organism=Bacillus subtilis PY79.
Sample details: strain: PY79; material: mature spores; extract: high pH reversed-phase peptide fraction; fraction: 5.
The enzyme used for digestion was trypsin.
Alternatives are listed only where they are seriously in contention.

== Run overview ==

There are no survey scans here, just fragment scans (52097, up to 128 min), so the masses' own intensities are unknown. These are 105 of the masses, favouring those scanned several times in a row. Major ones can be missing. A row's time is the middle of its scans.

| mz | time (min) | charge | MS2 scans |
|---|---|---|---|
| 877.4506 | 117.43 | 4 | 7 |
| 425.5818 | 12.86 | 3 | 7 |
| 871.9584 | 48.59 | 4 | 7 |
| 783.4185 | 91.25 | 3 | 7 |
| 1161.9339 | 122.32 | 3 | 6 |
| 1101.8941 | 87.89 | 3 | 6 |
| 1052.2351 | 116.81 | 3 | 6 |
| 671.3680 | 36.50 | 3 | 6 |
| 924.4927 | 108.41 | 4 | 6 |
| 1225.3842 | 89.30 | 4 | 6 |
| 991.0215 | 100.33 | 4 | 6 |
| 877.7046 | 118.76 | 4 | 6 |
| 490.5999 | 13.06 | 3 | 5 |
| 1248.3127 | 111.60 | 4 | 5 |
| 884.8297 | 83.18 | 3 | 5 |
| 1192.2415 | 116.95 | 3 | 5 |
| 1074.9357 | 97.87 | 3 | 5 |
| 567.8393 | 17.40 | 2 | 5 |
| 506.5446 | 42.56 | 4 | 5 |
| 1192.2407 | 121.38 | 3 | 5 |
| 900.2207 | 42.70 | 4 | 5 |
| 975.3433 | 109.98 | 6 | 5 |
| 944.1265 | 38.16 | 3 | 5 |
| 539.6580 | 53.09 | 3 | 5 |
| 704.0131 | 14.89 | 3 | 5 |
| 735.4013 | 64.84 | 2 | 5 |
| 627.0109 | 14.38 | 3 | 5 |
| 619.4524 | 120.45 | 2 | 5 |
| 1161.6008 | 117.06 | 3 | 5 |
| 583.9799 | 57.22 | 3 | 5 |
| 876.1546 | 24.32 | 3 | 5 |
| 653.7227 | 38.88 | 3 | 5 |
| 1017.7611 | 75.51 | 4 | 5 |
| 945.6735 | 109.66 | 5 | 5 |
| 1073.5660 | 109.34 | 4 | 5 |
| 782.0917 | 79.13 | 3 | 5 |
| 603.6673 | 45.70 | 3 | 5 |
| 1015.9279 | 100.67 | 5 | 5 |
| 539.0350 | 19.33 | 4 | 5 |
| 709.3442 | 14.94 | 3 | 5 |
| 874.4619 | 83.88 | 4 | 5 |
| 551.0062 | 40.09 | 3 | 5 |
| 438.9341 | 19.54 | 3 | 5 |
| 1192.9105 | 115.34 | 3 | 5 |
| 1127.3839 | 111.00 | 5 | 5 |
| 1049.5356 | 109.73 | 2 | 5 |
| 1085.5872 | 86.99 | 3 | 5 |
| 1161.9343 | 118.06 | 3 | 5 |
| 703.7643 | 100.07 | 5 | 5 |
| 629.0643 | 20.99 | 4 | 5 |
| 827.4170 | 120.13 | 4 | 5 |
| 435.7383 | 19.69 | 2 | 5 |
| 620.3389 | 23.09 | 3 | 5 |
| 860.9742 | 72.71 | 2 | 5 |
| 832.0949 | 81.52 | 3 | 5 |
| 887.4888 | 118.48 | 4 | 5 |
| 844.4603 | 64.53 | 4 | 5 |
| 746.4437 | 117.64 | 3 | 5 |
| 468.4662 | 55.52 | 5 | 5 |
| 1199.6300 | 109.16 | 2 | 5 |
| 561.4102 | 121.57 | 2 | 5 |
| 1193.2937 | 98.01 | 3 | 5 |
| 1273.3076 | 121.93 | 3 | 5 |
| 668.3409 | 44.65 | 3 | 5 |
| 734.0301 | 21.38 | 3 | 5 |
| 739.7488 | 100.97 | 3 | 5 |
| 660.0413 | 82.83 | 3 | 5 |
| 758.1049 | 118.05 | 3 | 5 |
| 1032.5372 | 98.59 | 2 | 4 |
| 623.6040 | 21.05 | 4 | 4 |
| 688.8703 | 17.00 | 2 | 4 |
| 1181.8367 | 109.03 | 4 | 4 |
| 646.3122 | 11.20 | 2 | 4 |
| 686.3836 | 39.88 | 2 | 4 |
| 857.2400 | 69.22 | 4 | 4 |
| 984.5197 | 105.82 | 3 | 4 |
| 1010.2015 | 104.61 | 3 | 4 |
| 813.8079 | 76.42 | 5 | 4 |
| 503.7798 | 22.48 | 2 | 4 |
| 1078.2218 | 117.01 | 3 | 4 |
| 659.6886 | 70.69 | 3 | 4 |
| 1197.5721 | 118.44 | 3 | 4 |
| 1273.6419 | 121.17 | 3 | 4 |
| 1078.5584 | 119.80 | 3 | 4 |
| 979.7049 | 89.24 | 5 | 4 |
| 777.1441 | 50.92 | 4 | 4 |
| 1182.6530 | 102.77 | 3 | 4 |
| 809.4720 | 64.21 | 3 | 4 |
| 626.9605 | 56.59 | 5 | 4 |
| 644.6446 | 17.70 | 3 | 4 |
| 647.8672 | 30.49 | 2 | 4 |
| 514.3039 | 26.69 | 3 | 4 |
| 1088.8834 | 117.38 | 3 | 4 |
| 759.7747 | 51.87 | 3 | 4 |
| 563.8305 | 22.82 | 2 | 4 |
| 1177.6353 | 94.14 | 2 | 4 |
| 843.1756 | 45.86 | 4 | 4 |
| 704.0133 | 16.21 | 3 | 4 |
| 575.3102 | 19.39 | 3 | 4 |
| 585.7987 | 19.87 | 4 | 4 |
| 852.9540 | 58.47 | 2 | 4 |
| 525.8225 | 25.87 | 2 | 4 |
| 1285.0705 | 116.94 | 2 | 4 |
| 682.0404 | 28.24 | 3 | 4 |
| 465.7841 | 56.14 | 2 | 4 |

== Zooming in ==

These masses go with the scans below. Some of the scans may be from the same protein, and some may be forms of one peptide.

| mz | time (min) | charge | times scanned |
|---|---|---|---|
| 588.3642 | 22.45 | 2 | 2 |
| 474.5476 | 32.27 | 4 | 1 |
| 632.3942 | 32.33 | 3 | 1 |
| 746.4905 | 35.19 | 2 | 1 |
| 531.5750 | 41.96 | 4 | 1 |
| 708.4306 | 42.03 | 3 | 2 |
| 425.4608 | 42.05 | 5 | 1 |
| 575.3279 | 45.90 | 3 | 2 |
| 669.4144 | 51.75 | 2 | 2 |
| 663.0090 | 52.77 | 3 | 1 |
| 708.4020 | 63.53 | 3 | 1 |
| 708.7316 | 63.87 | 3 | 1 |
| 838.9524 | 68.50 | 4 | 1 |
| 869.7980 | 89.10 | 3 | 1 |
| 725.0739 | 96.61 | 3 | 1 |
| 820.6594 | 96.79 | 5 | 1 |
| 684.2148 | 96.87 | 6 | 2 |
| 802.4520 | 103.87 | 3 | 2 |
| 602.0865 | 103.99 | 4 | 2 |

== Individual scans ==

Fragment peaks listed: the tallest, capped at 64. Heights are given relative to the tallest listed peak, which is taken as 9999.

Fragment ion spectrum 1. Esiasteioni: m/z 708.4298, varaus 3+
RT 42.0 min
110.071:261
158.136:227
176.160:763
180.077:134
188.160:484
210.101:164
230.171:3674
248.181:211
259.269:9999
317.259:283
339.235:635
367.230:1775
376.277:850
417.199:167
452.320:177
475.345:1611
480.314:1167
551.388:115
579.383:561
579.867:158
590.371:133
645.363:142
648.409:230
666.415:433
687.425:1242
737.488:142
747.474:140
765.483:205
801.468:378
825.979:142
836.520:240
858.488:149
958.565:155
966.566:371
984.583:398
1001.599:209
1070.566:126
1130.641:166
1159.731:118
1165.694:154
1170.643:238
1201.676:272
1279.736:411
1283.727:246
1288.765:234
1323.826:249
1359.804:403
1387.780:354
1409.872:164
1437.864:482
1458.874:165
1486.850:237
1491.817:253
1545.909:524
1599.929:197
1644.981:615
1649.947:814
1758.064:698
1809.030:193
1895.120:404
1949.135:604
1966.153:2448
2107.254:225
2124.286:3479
Explained peaks: y1 +K(tmt) = 376.277, y2 +V = 475.345, y3 +D = 590.371, y4 +P = 687.425, y5 +N = 801.468, y6++ +K(tmt) = 579.867, b1 +(tmt)-H = 367.230, b2 +L = 480.314, b3 +V = 579.383, b4 +S = 666.415, b5 +V = 765.483, b6 +A = 836.520, b4-H2O = 648.409, b5-H2O = 747.474, a1 = 339.235, a2 = 452.320, a3 = 551.388, a5 = 737.488, H immonium = 110.071, cleaved tag = 230.171
Sequences that fit:
- (tmt)-HLVSVAEK(tmt)NPDVK(tmt) | 0.99
Protein: Probable spore germination lipoprotein YlaJ (ylaJ, O07634)

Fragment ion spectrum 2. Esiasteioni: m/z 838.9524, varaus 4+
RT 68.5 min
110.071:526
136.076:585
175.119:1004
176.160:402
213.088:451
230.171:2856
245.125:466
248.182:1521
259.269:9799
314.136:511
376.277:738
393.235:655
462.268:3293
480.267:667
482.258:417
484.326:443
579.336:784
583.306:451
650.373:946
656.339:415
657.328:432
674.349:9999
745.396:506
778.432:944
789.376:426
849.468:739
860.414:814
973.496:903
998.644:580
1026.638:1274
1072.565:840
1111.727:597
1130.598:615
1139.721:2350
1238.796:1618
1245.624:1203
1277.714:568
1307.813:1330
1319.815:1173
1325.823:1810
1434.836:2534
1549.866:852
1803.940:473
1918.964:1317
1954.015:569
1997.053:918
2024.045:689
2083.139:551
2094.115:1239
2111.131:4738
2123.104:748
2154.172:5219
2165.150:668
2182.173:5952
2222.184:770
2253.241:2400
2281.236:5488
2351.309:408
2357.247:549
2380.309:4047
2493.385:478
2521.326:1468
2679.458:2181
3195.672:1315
Explained peaks: y1 +R = 175.119, y4 +TVS = 462.268, y6 +PD = 674.349, y7 +D = 789.376, y8 +A = 860.414, y9 +I = 973.496, y10 +V = 1072.565, y17 = 1803.940, y18 +D = 1918.964, b1 +(tmt)-Y = 393.235, b2 +S = 480.267, b3 +V = 579.336, b4 +A = 650.373, b5 +Q = 778.432, b6 +A = 849.468, b8 +LK(tmt) = 1319.815, b9 +N(deam) = 1434.836, b10 +D = 1549.866, b15 = 2111.131, b16 +A = 2182.173, b17 +V = 2281.236, b18 +V = 2380.309, b19 +I = 2493.385, b21 +AD = 2679.458, y2-NH3 = 245.125, y6-H2O = 656.339, y6-NH3 = 657.328, b15-NH3 = 2094.115, b16-NH3 = 2165.150, a15 = 2083.139, a16 = 2154.172, a17 = 2253.241, DP internal = 213.088, PDT internal = 314.136, Y immonium = 136.076, cleaved tag = 230.171
Sequences that fit:
- (tmt)-YSVAQALK(tmt)N(deam)DRYGANAVVIADPDTVSR | 0.98
Protein: Probable spore germination lipoprotein YlaJ (ylaJ, O07634)

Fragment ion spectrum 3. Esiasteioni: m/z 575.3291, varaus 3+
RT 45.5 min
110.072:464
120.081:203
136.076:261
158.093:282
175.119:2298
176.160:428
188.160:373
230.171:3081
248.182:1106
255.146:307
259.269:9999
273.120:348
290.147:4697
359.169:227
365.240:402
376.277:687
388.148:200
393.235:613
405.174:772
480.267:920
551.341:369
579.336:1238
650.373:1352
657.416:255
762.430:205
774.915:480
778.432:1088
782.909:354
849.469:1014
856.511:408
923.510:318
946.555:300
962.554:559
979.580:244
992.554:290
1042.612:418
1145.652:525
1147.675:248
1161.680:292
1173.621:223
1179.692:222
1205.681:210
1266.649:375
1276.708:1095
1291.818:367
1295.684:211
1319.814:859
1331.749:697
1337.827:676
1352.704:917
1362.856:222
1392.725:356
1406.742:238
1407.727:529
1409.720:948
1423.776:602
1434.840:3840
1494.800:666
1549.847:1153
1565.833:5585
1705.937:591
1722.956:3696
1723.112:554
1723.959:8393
Against scan 2, the neutral mass is about 1628.82 Da lighter. The peaks in common include scan 2's b2, b3, b4, b5, b6, b8, b9 and y1. Shifted by that mass: scan 2's y18 to 290.147 (y2 here).
Explained peaks: y1 +R = 175.119, y2 +D = 290.147, y3 +N(deam) = 405.174, y4 +K(tmt) = 762.430, y6 +AL = 946.555, y8 +AQ = 1145.652, y10 +SV = 1331.749, b1 +(tmt)-Y = 393.235, b2 +S = 480.267, b3 +V = 579.336, b4 +A = 650.373, b5 +Q = 778.432, b6 +A = 849.469, b7 +L = 962.554, b8 +K(tmt) = 1319.814, b9 +N(deam) = 1434.840, y1-NH3 = 158.093, y2-NH3 = 273.120, y3-NH3 = 388.148, a1 = 365.240, a3 = 551.341, a8 = 1291.818, ALK(tmt)N(deam) internal = 657.416, Y immonium = 136.076, cleaved tag = 230.171
Sequences that fit:
- (tmt)-YSVAQALK(tmt)N(deam)DR | 0.99
Protein: Probable spore germination lipoprotein YlaJ (ylaJ, O07634)

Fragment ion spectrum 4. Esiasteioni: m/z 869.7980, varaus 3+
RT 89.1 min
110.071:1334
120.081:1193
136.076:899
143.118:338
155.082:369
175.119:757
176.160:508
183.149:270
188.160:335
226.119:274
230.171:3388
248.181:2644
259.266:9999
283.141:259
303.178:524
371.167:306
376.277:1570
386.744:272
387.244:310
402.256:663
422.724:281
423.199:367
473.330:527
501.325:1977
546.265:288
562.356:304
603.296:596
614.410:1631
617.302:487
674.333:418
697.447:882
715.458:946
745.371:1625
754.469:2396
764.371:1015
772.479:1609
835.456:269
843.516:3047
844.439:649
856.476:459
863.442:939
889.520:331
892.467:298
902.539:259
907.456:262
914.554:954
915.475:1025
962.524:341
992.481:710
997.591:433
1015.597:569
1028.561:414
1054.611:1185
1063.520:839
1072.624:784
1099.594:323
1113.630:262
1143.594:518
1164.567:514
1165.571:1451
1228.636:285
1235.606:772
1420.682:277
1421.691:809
Explained peaks: y1 +R = 175.119, y3 +GA = 303.178, y5 +NE = 546.265, y6 +A = 617.302, y7 +F = 764.371, y8 +V = 863.442, y9 +E = 992.481, y10 +A = 1063.520, y11 +T = 1164.567, y12 +A = 1235.606, y14 +GQ = 1420.682, b2 +(tmt)-TA = 402.256, b3 +V = 501.325, b4 +I = 614.410, b5 +T = 715.458, b6 +G = 772.479, b7 +A = 843.516, b8 +A = 914.554, b9 +T = 1015.597, b10 +G = 1072.624, b5-H2O = 697.447, b6-H2O = 754.469, b9-H2O = 997.591, b10-H2O = 1054.611, a3 = 473.330, F immonium = 120.081, cleaved tag = 230.171, y11 M+1 = 1165.571, y14 M+1 = 1421.691
Sequences that fit:
- (tmt)-TAVITGAATGIGQATAEVFANEGAR at M+2 | 0.98
Protein: Uncharacterized oxidoreductase YxbG (yxbG, P46331)

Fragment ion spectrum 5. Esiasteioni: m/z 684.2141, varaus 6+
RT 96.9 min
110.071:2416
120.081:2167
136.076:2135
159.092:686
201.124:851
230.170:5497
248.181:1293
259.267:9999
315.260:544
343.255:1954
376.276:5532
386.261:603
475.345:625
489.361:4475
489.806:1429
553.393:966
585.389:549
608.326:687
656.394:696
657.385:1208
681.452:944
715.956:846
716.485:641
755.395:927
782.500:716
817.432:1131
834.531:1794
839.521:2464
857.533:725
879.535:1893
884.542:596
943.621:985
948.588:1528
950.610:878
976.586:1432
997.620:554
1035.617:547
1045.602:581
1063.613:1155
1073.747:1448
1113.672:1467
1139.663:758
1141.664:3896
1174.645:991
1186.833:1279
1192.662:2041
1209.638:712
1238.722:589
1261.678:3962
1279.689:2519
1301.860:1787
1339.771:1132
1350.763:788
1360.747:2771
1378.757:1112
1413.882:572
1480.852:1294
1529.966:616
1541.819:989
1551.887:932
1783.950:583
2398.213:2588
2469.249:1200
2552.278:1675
Explained peaks: y1 +K(tmt) = 376.276, y2 +L = 489.361, y4 +NL = 716.485, y5 +K(tmt) = 1073.747, y6 +I = 1186.833, y7 +D = 1301.860, y8++ +E = 715.956, y9 +V = 1529.966, b1 +(tmt)-L = 343.255, b3 +PI = 553.393, b4 +Q = 681.452, b5 +T = 782.500, b6 +G = 839.521, b7 +H = 976.586, b8 +S = 1063.613, b9 +E = 1192.662, b10 +S = 1279.689, b11 +V = 1378.757, b12 +Y = 1541.819, b14 +IE = 1783.950, b19 = 2398.213, b20 +A = 2469.249, y8-NH3 = 1413.882, b8-H2O = 1045.602, b9-H2O = 1174.645, b10-H2O = 1261.678, b11-H2O = 1360.747, b21-H2O = 2552.278, a1 = 315.260, a7 = 948.588, a8 = 1035.617, a11 = 1350.763, TV internal = 201.124, H immonium = 110.071, Y immonium = 136.076, cleaved tag = 230.170
Sequences that fit:
- (tmt)-LPIQTGHSESVYIEIDRDDATVEDIK(tmt)NLLK(tmt) at M+1 | 0.99
Protein: Aspartate-semialdehyde dehydrogenase (asd, Q04797)

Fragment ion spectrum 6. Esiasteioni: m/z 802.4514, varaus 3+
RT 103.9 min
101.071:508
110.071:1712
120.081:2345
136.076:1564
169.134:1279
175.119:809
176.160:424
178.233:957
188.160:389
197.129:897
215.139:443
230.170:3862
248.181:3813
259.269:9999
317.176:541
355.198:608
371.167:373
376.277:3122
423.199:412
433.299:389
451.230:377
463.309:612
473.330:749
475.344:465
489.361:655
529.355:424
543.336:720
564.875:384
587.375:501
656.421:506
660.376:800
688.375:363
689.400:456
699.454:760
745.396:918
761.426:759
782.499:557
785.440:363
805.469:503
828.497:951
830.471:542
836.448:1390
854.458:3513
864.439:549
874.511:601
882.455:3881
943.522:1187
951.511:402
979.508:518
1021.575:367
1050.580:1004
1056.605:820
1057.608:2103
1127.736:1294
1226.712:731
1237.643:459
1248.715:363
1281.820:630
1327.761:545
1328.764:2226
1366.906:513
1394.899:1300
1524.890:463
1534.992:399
Explained peaks: y1 +R = 175.119, y7 = 699.454, y8 +E = 828.497, y9 +D = 943.522, y10 +L = 1056.605, y12 +GI = 1226.712, y13 +T = 1327.761, b4 = 688.375, b5 +G = 745.396, b6 +H = 882.455, b7 +P = 979.508, b6-H2O = 864.439, a4 = 660.376, a6 = 854.458, a7 = 951.511, H immonium = 110.071, cleaved tag = 230.170
Sequences that fit:
- (tmt)-EISEGHPVTGILDELAAIVGR | 0.90
Protein: Probable spore germination lipoprotein YlaJ (ylaJ, O07634)

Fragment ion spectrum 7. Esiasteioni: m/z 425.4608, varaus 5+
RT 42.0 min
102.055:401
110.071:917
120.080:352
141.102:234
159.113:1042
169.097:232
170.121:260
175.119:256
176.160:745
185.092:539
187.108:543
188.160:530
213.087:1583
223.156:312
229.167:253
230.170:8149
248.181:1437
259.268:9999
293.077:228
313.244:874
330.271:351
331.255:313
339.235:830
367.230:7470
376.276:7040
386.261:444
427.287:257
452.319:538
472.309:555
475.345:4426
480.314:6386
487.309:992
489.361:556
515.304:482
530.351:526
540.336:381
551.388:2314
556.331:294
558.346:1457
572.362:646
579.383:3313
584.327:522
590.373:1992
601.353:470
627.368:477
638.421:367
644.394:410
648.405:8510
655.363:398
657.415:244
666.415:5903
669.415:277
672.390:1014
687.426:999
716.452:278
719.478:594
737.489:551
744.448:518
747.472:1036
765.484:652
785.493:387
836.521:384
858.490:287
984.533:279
Same neutral mass as scan 1, at another charge and at about the same time. Recurring here: scan 1's b3, b4, b5, b6, y1, y2, y3 and y4.
Explained peaks: y1 +K(tmt) = 376.276, y2 +V = 475.345, y3 +D = 590.373, y4 +P = 687.426, y7++ +EK(tmt)N = 644.394, b1 +(tmt)-H = 367.230, b2 +L = 480.314, b3 +V = 579.383, b4 +S = 666.415, b5 +V = 765.484, b6 +A = 836.521, y3-H2O = 572.362, y4-H2O = 669.415, b4-H2O = 648.405, b5-H2O = 747.472, a1 = 339.235, a2 = 452.319, a3 = 551.388, a4 = 638.421, a5 = 737.489, VS-CO internal = 159.113, VS-H2O internal = 169.097, PD-CO internal = 185.092, VS internal = 187.108, PD internal = 213.087, K(tmt)N internal = 472.309, EK(tmt) internal = 487.309, AEK(tmt)-H2O internal = 540.336, AEK(tmt) internal = 558.346, EK(tmt)N internal = 601.353, VAEK(tmt) internal = 657.415, AEK(tmt)N internal = 672.390, E immonium = 102.055, H immonium = 110.071, cleaved tag = 230.170
Sequences that fit:
- (tmt)-HLVSVAEK(tmt)NPDVK(tmt) | 0.99
Protein: Probable spore germination lipoprotein YlaJ (ylaJ, O07634)

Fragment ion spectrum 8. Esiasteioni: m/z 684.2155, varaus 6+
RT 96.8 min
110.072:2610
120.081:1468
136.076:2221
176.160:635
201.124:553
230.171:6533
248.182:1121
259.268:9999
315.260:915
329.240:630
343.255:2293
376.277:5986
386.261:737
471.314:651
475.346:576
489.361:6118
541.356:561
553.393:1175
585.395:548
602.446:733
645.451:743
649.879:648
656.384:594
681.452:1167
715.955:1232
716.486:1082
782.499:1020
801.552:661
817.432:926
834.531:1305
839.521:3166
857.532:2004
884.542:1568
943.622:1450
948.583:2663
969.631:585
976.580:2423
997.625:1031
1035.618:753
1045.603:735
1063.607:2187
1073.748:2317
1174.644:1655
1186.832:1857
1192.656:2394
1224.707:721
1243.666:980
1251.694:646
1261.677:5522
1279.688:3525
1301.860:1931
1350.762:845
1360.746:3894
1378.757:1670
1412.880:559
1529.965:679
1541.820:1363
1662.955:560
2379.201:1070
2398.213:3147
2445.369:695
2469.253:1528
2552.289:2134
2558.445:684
Explained peaks: y1 +K(tmt) = 376.277, y2 +L = 489.361, y3 +L = 602.446, y4 +N = 716.486, y5 +K(tmt) = 1073.748, y6 +I = 1186.832, y7 +D = 1301.860, y8++ +E = 715.955, y9 +V = 1529.965, y17 = 2445.369, y18 +I = 2558.445, b1 +(tmt)-L = 343.255, b3 +PI = 553.393, b4 +Q = 681.452, b5 +T = 782.499, b6 +G = 839.521, b7 +H = 976.580, b8 +S = 1063.607, b9 +E = 1192.656, b10 +S = 1279.688, b11 +V = 1378.757, b12 +Y = 1541.820, b19 = 2398.213, b20 +A = 2469.253, y8-H2O = 1412.880, b8-H2O = 1045.603, b9-H2O = 1174.644, b10-H2O = 1261.677, b11-H2O = 1360.746, b21-H2O = 2552.289, a1 = 315.260, a7 = 948.583, a8 = 1035.618, a10 = 1251.694, a11 = 1350.762, TV internal = 201.124, IK(tmt)N internal = 585.395, H immonium = 110.072, Y immonium = 136.076, cleaved tag = 230.171
Sequences that fit:
- (tmt)-LPIQTGHSESVYIEIDRDDATVEDIK(tmt)NLLK(tmt) at M+1 | 0.99
Protein: Aspartate-semialdehyde dehydrogenase (asd, Q04797)

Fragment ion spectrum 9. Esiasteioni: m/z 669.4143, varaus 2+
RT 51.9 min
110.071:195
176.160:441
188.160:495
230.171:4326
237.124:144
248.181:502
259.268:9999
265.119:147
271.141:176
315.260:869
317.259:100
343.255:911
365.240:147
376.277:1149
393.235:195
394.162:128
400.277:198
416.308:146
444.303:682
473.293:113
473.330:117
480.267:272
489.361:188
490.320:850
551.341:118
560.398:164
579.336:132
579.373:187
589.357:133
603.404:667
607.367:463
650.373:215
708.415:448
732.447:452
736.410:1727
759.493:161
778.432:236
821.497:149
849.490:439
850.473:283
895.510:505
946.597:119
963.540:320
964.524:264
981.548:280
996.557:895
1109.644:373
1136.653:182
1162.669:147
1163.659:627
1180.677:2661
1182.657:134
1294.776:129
Compared with scan 3, the neutral mass is about 386.15 Da lighter. The peaks in common include that scan's b1, b2, b3, b4 and b5. Shifted by that mass: that scan's y4 to 376.277 (y1 here), y6 to 560.398 (y3 here), y8 to 759.493 (y5 here).
Explained peaks: y1 +K(tmt) = 376.277, y2 +L = 489.361, y3 +A = 560.398, y5 +AQ = 759.493, b1 +(tmt)-Y = 393.235, b2 +S = 480.267, b3 +V = 579.336, b4 +A = 650.373, b5 +Q = 778.432, a1 = 365.240, a3 = 551.341, cleaved tag = 230.171
Sequences that fit:
- (tmt)-YSVAQALK(tmt) | 0.90
Protein: Probable spore germination lipoprotein YlaJ (ylaJ, O07634)

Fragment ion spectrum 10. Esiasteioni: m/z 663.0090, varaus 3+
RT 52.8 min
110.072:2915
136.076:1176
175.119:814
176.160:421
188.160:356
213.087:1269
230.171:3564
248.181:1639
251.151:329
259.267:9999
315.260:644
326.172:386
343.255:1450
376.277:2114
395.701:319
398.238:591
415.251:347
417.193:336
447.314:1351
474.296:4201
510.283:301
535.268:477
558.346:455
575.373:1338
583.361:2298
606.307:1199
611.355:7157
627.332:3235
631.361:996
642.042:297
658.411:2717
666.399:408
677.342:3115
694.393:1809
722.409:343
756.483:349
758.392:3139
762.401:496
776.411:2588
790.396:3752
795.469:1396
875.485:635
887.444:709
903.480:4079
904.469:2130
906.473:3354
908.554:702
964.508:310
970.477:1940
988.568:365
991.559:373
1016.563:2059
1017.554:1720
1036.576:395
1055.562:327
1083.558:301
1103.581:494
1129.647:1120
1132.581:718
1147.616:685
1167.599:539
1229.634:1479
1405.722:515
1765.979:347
Explained peaks: y1 +R = 175.119, y4 +TC(cam)V = 535.268, y5 +A = 606.307, y6 +A = 677.342, y7 +V = 776.411, y8 +Q = 904.469, y9 +L = 1017.554, y10 +D = 1132.581, y11 +P = 1229.634, b1 +(tmt)-I = 343.255, b2 +M = 474.296, b3 +H = 611.355, b4 +M(ox) = 758.392, b6 +PD = 970.477, b7 +L = 1083.558, y3-NH3 = 417.193, y8-NH3 = 887.444, b4-CH4SO = 694.393, b6-CH4SO = 906.473, b8-CH4SO = 1147.616, a1 = 315.260, a3 = 583.361, a7 = 1055.562, PD internal = 213.087, PDL internal = 326.172, H immonium = 110.072, cleaved tag = 230.171
Sequences that fit:
- (tmt)-IMHM(ox)PDLQVAATC(cam)VR | 0.99
Protein: Aspartate-semialdehyde dehydrogenase (asd, Q04797)

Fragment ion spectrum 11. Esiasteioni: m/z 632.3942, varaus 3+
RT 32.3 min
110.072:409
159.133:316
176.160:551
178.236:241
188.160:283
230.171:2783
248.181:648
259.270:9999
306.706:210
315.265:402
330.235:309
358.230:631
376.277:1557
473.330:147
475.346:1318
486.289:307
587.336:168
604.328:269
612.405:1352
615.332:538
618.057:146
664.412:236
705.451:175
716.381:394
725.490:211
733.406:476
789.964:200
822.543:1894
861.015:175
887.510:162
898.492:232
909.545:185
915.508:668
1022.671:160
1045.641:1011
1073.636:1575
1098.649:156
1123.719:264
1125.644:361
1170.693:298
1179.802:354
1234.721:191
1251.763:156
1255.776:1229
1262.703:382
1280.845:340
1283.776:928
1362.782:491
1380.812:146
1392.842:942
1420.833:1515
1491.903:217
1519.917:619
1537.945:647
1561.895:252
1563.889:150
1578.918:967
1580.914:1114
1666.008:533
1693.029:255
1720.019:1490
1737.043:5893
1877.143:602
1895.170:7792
Explained peaks: y1 +K(tmt) = 376.277, y2 +V = 475.346, y3 +H = 612.405, y3++ = 306.706, y4 +I = 725.490, y5 +P = 822.543, y6 +K(tmt) = 1179.802, y7 +T = 1280.845, y8++ +E = 705.451, y9 +Q = 1537.945, b1 +(tmt)-Q = 358.230, b2 +Q = 486.289, b3 +E = 615.332, b4 +T = 716.381, b5 +K(tmt) = 1073.636, b6 +P = 1170.693, b7 +I = 1283.776, b8 +H = 1420.833, b9 +V = 1519.917, a1 = 330.235, a3 = 587.336, a5 = 1045.641, a7 = 1255.776, a8 = 1392.842, a9 = 1491.903, p = 1895.170, H immonium = 110.072, cleaved tag = 230.171
Sequences that fit:
- (tmt)-QQETK(tmt)PIHVK(tmt) | 0.99
Protein: Probable spore germination lipoprotein YlaJ (ylaJ, O07634)

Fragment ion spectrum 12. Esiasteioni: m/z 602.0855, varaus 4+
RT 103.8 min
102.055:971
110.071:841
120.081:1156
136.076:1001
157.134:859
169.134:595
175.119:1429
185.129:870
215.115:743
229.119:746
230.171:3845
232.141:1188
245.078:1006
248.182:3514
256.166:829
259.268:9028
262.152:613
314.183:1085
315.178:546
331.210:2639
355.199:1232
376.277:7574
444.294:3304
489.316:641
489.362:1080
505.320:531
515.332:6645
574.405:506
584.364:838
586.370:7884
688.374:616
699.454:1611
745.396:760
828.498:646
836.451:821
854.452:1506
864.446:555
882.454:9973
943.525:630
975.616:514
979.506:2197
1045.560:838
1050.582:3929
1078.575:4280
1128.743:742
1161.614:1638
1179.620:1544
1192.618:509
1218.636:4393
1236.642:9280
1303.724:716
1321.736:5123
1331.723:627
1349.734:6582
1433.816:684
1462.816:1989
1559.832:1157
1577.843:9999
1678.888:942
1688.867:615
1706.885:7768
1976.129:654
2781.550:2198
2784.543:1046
The same neutral mass as scan 6, in a different charge state and at about the same time. The peaks in common include that scan's b4, b5, b6, b7, y1, y7, y8 and y9.
Explained peaks: y1 +R = 175.119, y2 +G = 232.141, y3 +V = 331.210, y4 +I = 444.294, y5 +A = 515.332, y6 +A = 586.370, y7 +L = 699.454, y8 +E = 828.498, y9 +D = 943.525, b4 = 688.374, b5 +G = 745.396, b6 +H = 882.454, b7 +P = 979.506, b8 +V = 1078.575, b9 +T = 1179.620, b10 +G = 1236.642, b11 +I = 1349.734, b12 +L = 1462.816, b13 +D = 1577.843, b14 +E = 1706.885, y2-NH3 = 215.115, y3-NH3 = 314.183, b6-H2O = 864.446, b9-H2O = 1161.614, b10-H2O = 1218.636, b11-H2O = 1331.723, b13-H2O = 1559.832, b14-H2O = 1688.867, a8 = 1050.582, a11 = 1321.736, a14 = 1678.888, LA-CO internal = 157.134, LA internal = 185.129, LD internal = 229.119, DE internal = 245.078, LAA internal = 256.166, PVTG internal = 355.199, E immonium = 102.055, H immonium = 110.071, cleaved tag = 230.171
Sequences that fit:
- (tmt)-EISEGHPVTGILDELAAIVGR | 0.99
Protein: Probable spore germination lipoprotein YlaJ (ylaJ, O07634)

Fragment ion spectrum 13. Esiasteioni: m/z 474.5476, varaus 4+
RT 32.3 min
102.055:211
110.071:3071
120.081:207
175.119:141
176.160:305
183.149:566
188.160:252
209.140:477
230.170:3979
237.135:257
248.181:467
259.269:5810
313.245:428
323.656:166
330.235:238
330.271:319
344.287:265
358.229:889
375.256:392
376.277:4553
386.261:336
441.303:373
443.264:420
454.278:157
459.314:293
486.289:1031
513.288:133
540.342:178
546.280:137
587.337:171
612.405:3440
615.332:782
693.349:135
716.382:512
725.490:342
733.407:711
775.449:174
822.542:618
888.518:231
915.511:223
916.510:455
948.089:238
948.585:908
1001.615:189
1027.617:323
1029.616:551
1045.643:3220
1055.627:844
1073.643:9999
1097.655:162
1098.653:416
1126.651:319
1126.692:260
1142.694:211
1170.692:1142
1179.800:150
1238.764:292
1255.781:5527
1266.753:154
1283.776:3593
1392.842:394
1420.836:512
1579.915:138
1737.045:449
Same neutral mass as scan 11, at another charge and at about the same time. Shared peaks include that scan's b6, b7, b8, y1, y3, y4, y5 and y6.
Explained peaks: y1 +K(tmt) = 376.277, y3 +HV = 612.405, y4 +I = 725.490, y5 +P = 822.542, y6 +K(tmt) = 1179.800, b1 +(tmt)-Q = 358.229, b2 +Q = 486.289, b3 +E = 615.332, b4 +T = 716.382, b5 +K(tmt) = 1073.643, b6 +P = 1170.692, b7 +I = 1283.776, b8 +H = 1420.836, b5-H2O = 1055.627, b7-NH3 = 1266.753, a1 = 330.235, a3 = 587.337, a5 = 1045.643, a6 = 1142.694, a7 = 1255.781, a8 = 1392.842, p++ = 948.089, HV-CO internal = 209.140, HV internal = 237.135, TK(tmt)-H2O internal = 441.303, TK(tmt) internal = 459.314, E immonium = 102.055, H immonium = 110.071, cleaved tag = 230.170
Sequences that fit:
- (tmt)-QQETK(tmt)PIHVK(tmt) | 0.99
Protein: Probable spore germination lipoprotein YlaJ (ylaJ, O07634)

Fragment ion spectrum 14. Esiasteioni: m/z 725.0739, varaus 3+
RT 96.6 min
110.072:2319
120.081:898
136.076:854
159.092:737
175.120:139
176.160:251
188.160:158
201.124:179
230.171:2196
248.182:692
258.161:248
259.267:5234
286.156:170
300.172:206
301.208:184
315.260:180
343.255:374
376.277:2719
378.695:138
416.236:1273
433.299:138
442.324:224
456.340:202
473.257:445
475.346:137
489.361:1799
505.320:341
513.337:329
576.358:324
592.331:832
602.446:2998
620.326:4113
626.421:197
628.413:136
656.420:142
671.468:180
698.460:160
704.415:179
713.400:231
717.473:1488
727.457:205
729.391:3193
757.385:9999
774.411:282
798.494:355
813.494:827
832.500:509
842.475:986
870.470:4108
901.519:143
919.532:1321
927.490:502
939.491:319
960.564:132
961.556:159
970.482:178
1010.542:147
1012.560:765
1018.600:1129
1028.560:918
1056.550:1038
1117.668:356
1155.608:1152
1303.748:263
Explained peaks: y1 +K(tmt) = 376.277, y2 +L = 489.361, y3 +L = 602.446, y4 +N(deam) = 717.473, y5 +D = 832.500, y6 +S = 919.532, y7 +V = 1018.600, y8 +V = 1117.668, y9 +W = 1303.748, b1 +(tmt)-A = 301.208, b2 +N(deam) = 416.236, b3 +G = 473.257, b4 +F = 620.326, b5 +H = 757.385, b6 +L = 870.470, b7 +W = 1056.550, b8 +V = 1155.608, y6-H2O = 901.519, y12-NH3++ = 842.475, a4 = 592.331, a5 = 729.391, a7 = 1028.560, WV-CO internal = 258.161, WV internal = 286.156, LW internal = 300.172, H immonium = 110.072, F immonium = 120.081, W immonium = 159.092, cleaved tag = 230.171
Sequences that fit:
- (tmt)-AN(deam)GFHLWVVSDN(deam)LLK(tmt) | 0.99
Protein: Aspartate-semialdehyde dehydrogenase (asd, Q04797)

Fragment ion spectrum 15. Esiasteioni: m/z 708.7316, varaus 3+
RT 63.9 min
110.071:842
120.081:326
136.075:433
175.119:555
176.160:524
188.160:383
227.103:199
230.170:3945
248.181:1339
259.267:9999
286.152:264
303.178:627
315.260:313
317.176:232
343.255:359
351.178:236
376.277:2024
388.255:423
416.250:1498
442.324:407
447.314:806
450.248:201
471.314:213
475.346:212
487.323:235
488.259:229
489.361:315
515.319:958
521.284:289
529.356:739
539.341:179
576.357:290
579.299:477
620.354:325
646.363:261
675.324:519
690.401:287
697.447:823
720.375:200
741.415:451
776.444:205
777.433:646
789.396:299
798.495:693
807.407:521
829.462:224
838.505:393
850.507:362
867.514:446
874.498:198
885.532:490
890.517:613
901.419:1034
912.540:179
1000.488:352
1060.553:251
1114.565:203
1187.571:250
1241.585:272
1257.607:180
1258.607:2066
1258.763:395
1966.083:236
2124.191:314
Explained peaks: y1 +K(tmt) = 376.277, y2 +A = 447.314, y3 +E = 576.357, y4 +N = 690.401, y5 +S = 777.433, y6 +L = 890.517, b1 +(tmt)-I = 343.255, b2 +V = 442.324, b3 +S = 529.356, b5 +PA = 697.447, b6 +T = 798.495, b7 +S = 885.532, b7-H2O = 867.514, a1 = 315.260, cleaved tag = 230.170
Sequences that fit:
- (tmt)-IVSPATSM(ox)SILSNEAK(tmt) at M+2 | 0.99
Protein: Putative carboxypeptidase YocD (yocD, O35046)

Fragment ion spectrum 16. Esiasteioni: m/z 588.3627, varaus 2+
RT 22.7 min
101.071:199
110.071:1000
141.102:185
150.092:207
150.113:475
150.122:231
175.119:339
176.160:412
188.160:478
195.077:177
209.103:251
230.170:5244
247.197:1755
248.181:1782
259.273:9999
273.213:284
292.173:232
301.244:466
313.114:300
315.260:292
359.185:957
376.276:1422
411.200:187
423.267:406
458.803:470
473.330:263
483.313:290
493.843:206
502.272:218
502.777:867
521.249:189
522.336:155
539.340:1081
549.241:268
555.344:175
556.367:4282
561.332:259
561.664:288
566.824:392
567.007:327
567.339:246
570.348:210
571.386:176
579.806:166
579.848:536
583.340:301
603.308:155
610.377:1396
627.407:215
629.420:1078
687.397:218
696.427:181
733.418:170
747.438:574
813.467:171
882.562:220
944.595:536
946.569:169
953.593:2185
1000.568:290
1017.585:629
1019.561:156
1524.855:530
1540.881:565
Explained peaks: none
Sequences that fit: no peptide assigned

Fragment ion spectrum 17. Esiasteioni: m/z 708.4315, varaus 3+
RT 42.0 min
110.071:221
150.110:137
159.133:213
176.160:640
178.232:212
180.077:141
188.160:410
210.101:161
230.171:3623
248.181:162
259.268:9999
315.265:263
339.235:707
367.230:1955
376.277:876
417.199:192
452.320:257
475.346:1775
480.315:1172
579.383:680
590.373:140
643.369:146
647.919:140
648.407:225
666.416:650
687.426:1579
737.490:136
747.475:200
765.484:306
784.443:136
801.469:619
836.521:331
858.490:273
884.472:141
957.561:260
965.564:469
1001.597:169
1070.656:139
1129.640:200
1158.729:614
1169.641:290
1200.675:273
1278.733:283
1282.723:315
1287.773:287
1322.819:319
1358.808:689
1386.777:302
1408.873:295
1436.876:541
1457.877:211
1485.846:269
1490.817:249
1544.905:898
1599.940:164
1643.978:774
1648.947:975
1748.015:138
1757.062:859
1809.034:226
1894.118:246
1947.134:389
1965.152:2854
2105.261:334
Same neutral mass as scan 7, at another charge and at about the same time. Shared peaks include that scan's b3, b4, b5, b6, y1, y2, y3 and y4.
Explained peaks: y1 +K(tmt) = 376.277, y2 +V = 475.346, y3 +D = 590.373, y4 +P = 687.426, y5 +N = 801.469, y6 +K(tmt) = 1158.729, y7 +E = 1287.773, y8 +A = 1358.808, y9 +V = 1457.877, y10 +S = 1544.905, y11 +V = 1643.978, y12 +L = 1757.062, b1 +(tmt)-H = 367.230, b2 +L = 480.315, b3 +V = 579.383, b4 +S = 666.416, b5 +V = 765.484, b6 +A = 836.521, b7 +E = 965.564, b8 +K(tmt) = 1322.819, b9 +N = 1436.876, b11 +PD = 1648.947, b12 +V = 1748.015, y5-NH3 = 784.443, b4-H2O = 648.407, b5-H2O = 747.475, a1 = 339.235, a2 = 452.320, a5 = 737.490, a9 = 1408.873, H immonium = 110.071, cleaved tag = 230.171
Sequences that fit:
- (tmt)-HLVSVAEK(tmt)NPDVK(tmt) | 0.99
Protein: Probable spore germination lipoprotein YlaJ (ylaJ, O07634)

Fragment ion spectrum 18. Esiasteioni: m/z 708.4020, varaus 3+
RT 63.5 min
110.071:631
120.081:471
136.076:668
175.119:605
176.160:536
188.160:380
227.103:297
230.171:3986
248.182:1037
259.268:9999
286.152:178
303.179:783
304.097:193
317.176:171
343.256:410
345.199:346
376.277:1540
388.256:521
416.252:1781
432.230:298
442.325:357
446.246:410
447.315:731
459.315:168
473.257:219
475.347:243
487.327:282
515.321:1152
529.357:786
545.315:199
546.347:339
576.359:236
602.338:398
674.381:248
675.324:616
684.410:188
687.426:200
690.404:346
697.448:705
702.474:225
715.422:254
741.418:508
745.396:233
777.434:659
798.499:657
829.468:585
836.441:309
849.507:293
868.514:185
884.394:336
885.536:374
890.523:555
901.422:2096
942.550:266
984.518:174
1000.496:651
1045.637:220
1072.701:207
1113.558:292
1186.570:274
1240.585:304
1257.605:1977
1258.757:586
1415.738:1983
Explained peaks: y1 +K(tmt) = 376.277, y2 +A = 447.315, y3 +E = 576.359, y4 +N = 690.404, y5 +S = 777.434, y6 +L = 890.523, b1 +(tmt)-I = 343.256, b2 +V = 442.325, b3 +S = 529.357, b5 +PA = 697.448, b6 +T = 798.499, b7 +S = 885.536, cleaved tag = 230.171
Sequences that fit:
- (tmt)-IVSPATSM(ox)SILSNEAK(tmt) at M+1 | 0.99
Protein: Putative carboxypeptidase YocD (yocD, O35046)

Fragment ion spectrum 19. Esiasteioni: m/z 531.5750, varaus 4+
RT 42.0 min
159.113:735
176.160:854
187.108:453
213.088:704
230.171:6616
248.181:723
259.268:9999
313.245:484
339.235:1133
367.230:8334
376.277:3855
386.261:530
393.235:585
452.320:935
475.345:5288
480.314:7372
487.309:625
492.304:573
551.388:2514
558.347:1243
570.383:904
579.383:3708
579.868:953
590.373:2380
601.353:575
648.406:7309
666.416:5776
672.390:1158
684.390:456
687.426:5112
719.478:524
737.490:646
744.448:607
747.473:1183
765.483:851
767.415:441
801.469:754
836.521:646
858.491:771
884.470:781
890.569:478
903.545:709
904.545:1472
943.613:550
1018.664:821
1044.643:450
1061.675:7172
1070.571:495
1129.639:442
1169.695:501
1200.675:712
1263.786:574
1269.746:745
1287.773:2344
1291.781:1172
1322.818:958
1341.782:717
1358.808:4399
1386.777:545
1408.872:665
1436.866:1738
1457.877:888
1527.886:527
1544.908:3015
The same neutral mass as scan 17, in a different charge state and at about the same time. The peaks in common include scan 17's y2, y3, y4, y5, y7, y8, y9 and y10.
Explained peaks: y1 +K(tmt) = 376.277, y2 +V = 475.345, y3 +D = 590.373, y4 +P = 687.426, y5 +N = 801.469, y6++ +K(tmt) = 579.868, y7 +E = 1287.773, y8 +A = 1358.808, y9 +V = 1457.877, y10 +S = 1544.908, b1 +(tmt)-H = 367.230, b2 +L = 480.314, b3 +V = 579.383, b4 +S = 666.416, b5 +V = 765.483, b6 +A = 836.521, b8 +EK(tmt) = 1322.818, b9 +N = 1436.866, y8-NH3 = 1341.782, y10-NH3 = 1527.886, b4-H2O = 648.406, b5-H2O = 747.473, a1 = 339.235, a2 = 452.320, a3 = 551.388, a5 = 737.490, a9 = 1408.872, VS-CO internal = 159.113, VS internal = 187.108, PD internal = 213.088, EK(tmt) internal = 487.309, AEK(tmt) internal = 558.347, EK(tmt)N internal = 601.353, AEK(tmt)N internal = 672.390, K(tmt)NPD internal = 684.390, cleaved tag = 230.171
Sequences that fit:
- (tmt)-HLVSVAEK(tmt)NPDVK(tmt) | 0.99
Protein: Probable spore germination lipoprotein YlaJ (ylaJ, O07634)

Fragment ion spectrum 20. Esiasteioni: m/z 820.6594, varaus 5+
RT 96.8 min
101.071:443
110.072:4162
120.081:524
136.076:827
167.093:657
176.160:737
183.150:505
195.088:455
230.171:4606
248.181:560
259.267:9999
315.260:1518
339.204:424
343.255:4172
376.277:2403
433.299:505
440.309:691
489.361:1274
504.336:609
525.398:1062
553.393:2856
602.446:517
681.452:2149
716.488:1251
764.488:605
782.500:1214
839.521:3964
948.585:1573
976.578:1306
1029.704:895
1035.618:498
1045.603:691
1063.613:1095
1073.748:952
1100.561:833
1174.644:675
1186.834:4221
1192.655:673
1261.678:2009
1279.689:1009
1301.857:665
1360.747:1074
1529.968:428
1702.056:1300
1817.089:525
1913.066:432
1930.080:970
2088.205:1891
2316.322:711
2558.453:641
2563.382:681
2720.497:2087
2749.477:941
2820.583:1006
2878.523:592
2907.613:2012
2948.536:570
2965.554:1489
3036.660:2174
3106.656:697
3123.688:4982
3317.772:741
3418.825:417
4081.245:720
Explained peaks: y1 +K(tmt) = 376.277, y2 +L = 489.361, y3 +L = 602.446, y4 +N = 716.488, y5 +K(tmt) = 1073.748, y6 +I = 1186.834, y7 +D = 1301.857, y9 +VE = 1529.968, y11 +AT = 1702.056, y12 +D = 1817.089, y14 +RD = 2088.205, y16 +ID = 2316.322, y18 +IE = 2558.453, y20 +VY = 2820.583, y21 +S = 2907.613, y22 +E = 3036.660, y23 +S = 3123.688, y25 +GH = 3317.772, y26 +T = 3418.825, b1 +(tmt)-L = 343.255, b2 +P = 440.309, b3 +I = 553.393, b4 +Q = 681.452, b5 +T = 782.500, b6 +G = 839.521, b7 +H = 976.578, b8 +S = 1063.613, b9 +E = 1192.655, b10 +S = 1279.689, y23-NH3 = 3106.656, b5-H2O = 764.488, b8-H2O = 1045.603, b9-H2O = 1174.644, b10-H2O = 1261.678, b11-H2O = 1360.747, a1 = 315.260, a3 = 525.398, a7 = 948.585, a8 = 1035.618, GH-CO internal = 167.093, GH internal = 195.088, PIQ internal = 339.204, Q immonium = 101.071, H immonium = 110.072, Y immonium = 136.076, cleaved tag = 230.171
Sequences that fit:
- (tmt)-LPIQTGHSESVYIEIDRDDATVEDIK(tmt)NLLK(tmt) | 0.99
Protein: Aspartate-semialdehyde dehydrogenase (asd, Q04797)

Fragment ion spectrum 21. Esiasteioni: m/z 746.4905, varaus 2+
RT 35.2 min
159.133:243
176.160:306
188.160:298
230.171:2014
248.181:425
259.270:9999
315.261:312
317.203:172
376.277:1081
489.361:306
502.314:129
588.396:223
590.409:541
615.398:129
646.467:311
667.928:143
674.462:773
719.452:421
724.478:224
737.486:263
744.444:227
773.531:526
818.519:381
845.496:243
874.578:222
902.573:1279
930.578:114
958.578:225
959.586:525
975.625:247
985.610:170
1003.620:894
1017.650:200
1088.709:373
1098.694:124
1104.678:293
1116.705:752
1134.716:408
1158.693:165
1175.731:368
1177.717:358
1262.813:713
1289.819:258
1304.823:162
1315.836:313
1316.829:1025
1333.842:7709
Explained peaks: y1 +K(tmt) = 376.277, y2 +I = 489.361, y3 +T = 590.409, y4 +E = 719.452, y5 +V = 818.519, y6++ +K(tmt) = 588.396, b1 +(tmt)-S = 317.203, b2 +K(tmt) = 674.462, b3 +V = 773.531, b4 +E = 902.573, b5 +T = 1003.620, b5++ = 502.314, b6 +I = 1116.705, b5-H2O = 985.610, b6-H2O = 1098.694, a2 = 646.467, a4 = 874.578, a5 = 975.625, a6 = 1088.709, p-H2O++ = 737.486, cleaved tag = 230.171
Sequences that fit:
- (tmt)-SK(tmt)VETIK(tmt) | 0.99
Protein: Probable spore germination lipoprotein YlaJ (ylaJ, O07634)

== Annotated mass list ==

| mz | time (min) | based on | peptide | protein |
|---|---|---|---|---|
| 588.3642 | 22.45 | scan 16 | unknown | - |
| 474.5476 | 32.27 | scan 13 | (tmt)-QQETK(tmt)PIHVK(tmt) | ylaJ |
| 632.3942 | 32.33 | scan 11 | (tmt)-QQETK(tmt)PIHVK(tmt) | ylaJ |
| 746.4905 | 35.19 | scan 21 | (tmt)-SK(tmt)VETIK(tmt) | ylaJ |
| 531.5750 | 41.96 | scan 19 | (tmt)-HLVSVAEK(tmt)NPDVK(tmt) | ylaJ |
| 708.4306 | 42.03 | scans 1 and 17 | (tmt)-HLVSVAEK(tmt)NPDVK(tmt) | ylaJ |
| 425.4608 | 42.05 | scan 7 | (tmt)-HLVSVAEK(tmt)NPDVK(tmt) | ylaJ |
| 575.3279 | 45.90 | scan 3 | (tmt)-YSVAQALK(tmt)N(deam)DR | ylaJ |
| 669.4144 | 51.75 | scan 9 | (tmt)-YSVAQALK(tmt) | ylaJ |
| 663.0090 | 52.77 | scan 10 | (tmt)-IMHM(ox)PDLQVAATC(cam)VR | asd |
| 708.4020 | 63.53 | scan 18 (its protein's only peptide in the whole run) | (tmt)-IVSPATSM(ox)SILSNEAK(tmt) at M+1 | yocD (rests on one peptide) |
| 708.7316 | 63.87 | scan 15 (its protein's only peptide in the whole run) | (tmt)-IVSPATSM(ox)SILSNEAK(tmt) at M+2 | yocD (rests on one peptide) |
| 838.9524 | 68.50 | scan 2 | (tmt)-YSVAQALK(tmt)N(deam)DRYGANAVVIADPDTVSR | ylaJ |
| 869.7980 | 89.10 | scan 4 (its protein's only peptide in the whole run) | (tmt)-TAVITGAATGIGQATAEVFANEGAR at M+2 | yxbG (rests on one peptide) |
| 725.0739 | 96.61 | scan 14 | (tmt)-AN(deam)GFHLWVVSDN(deam)LLK(tmt) | asd |
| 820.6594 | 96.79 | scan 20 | (tmt)-LPIQTGHSESVYIEIDRDDATVEDIK(tmt)NLLK(tmt) | asd |
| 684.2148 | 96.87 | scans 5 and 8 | (tmt)-LPIQTGHSESVYIEIDRDDATVEDIK(tmt)NLLK(tmt) at M+1 | asd |
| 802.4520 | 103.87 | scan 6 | (tmt)-EISEGHPVTGILDELAAIVGR | ylaJ |
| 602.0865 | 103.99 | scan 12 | (tmt)-EISEGHPVTGILDELAAIVGR | ylaJ |

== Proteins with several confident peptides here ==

- Scans 1, 2, 3, 6, 7, 9, 11, 12, 13, 17, 19 and 21: 7 peptides of Probable spore germination lipoprotein YlaJ (ylaJ, O07634). These scans cover residues 35-44, 62-74, 98-131 and 138-158 of its 209 residues.
- Scans 5, 8, 10, 14 and 20: 3 peptides of Aspartate-semialdehyde dehydrogenase (asd, Q04797). These scans cover residues 229-273 and 313-327 of its 346 residues.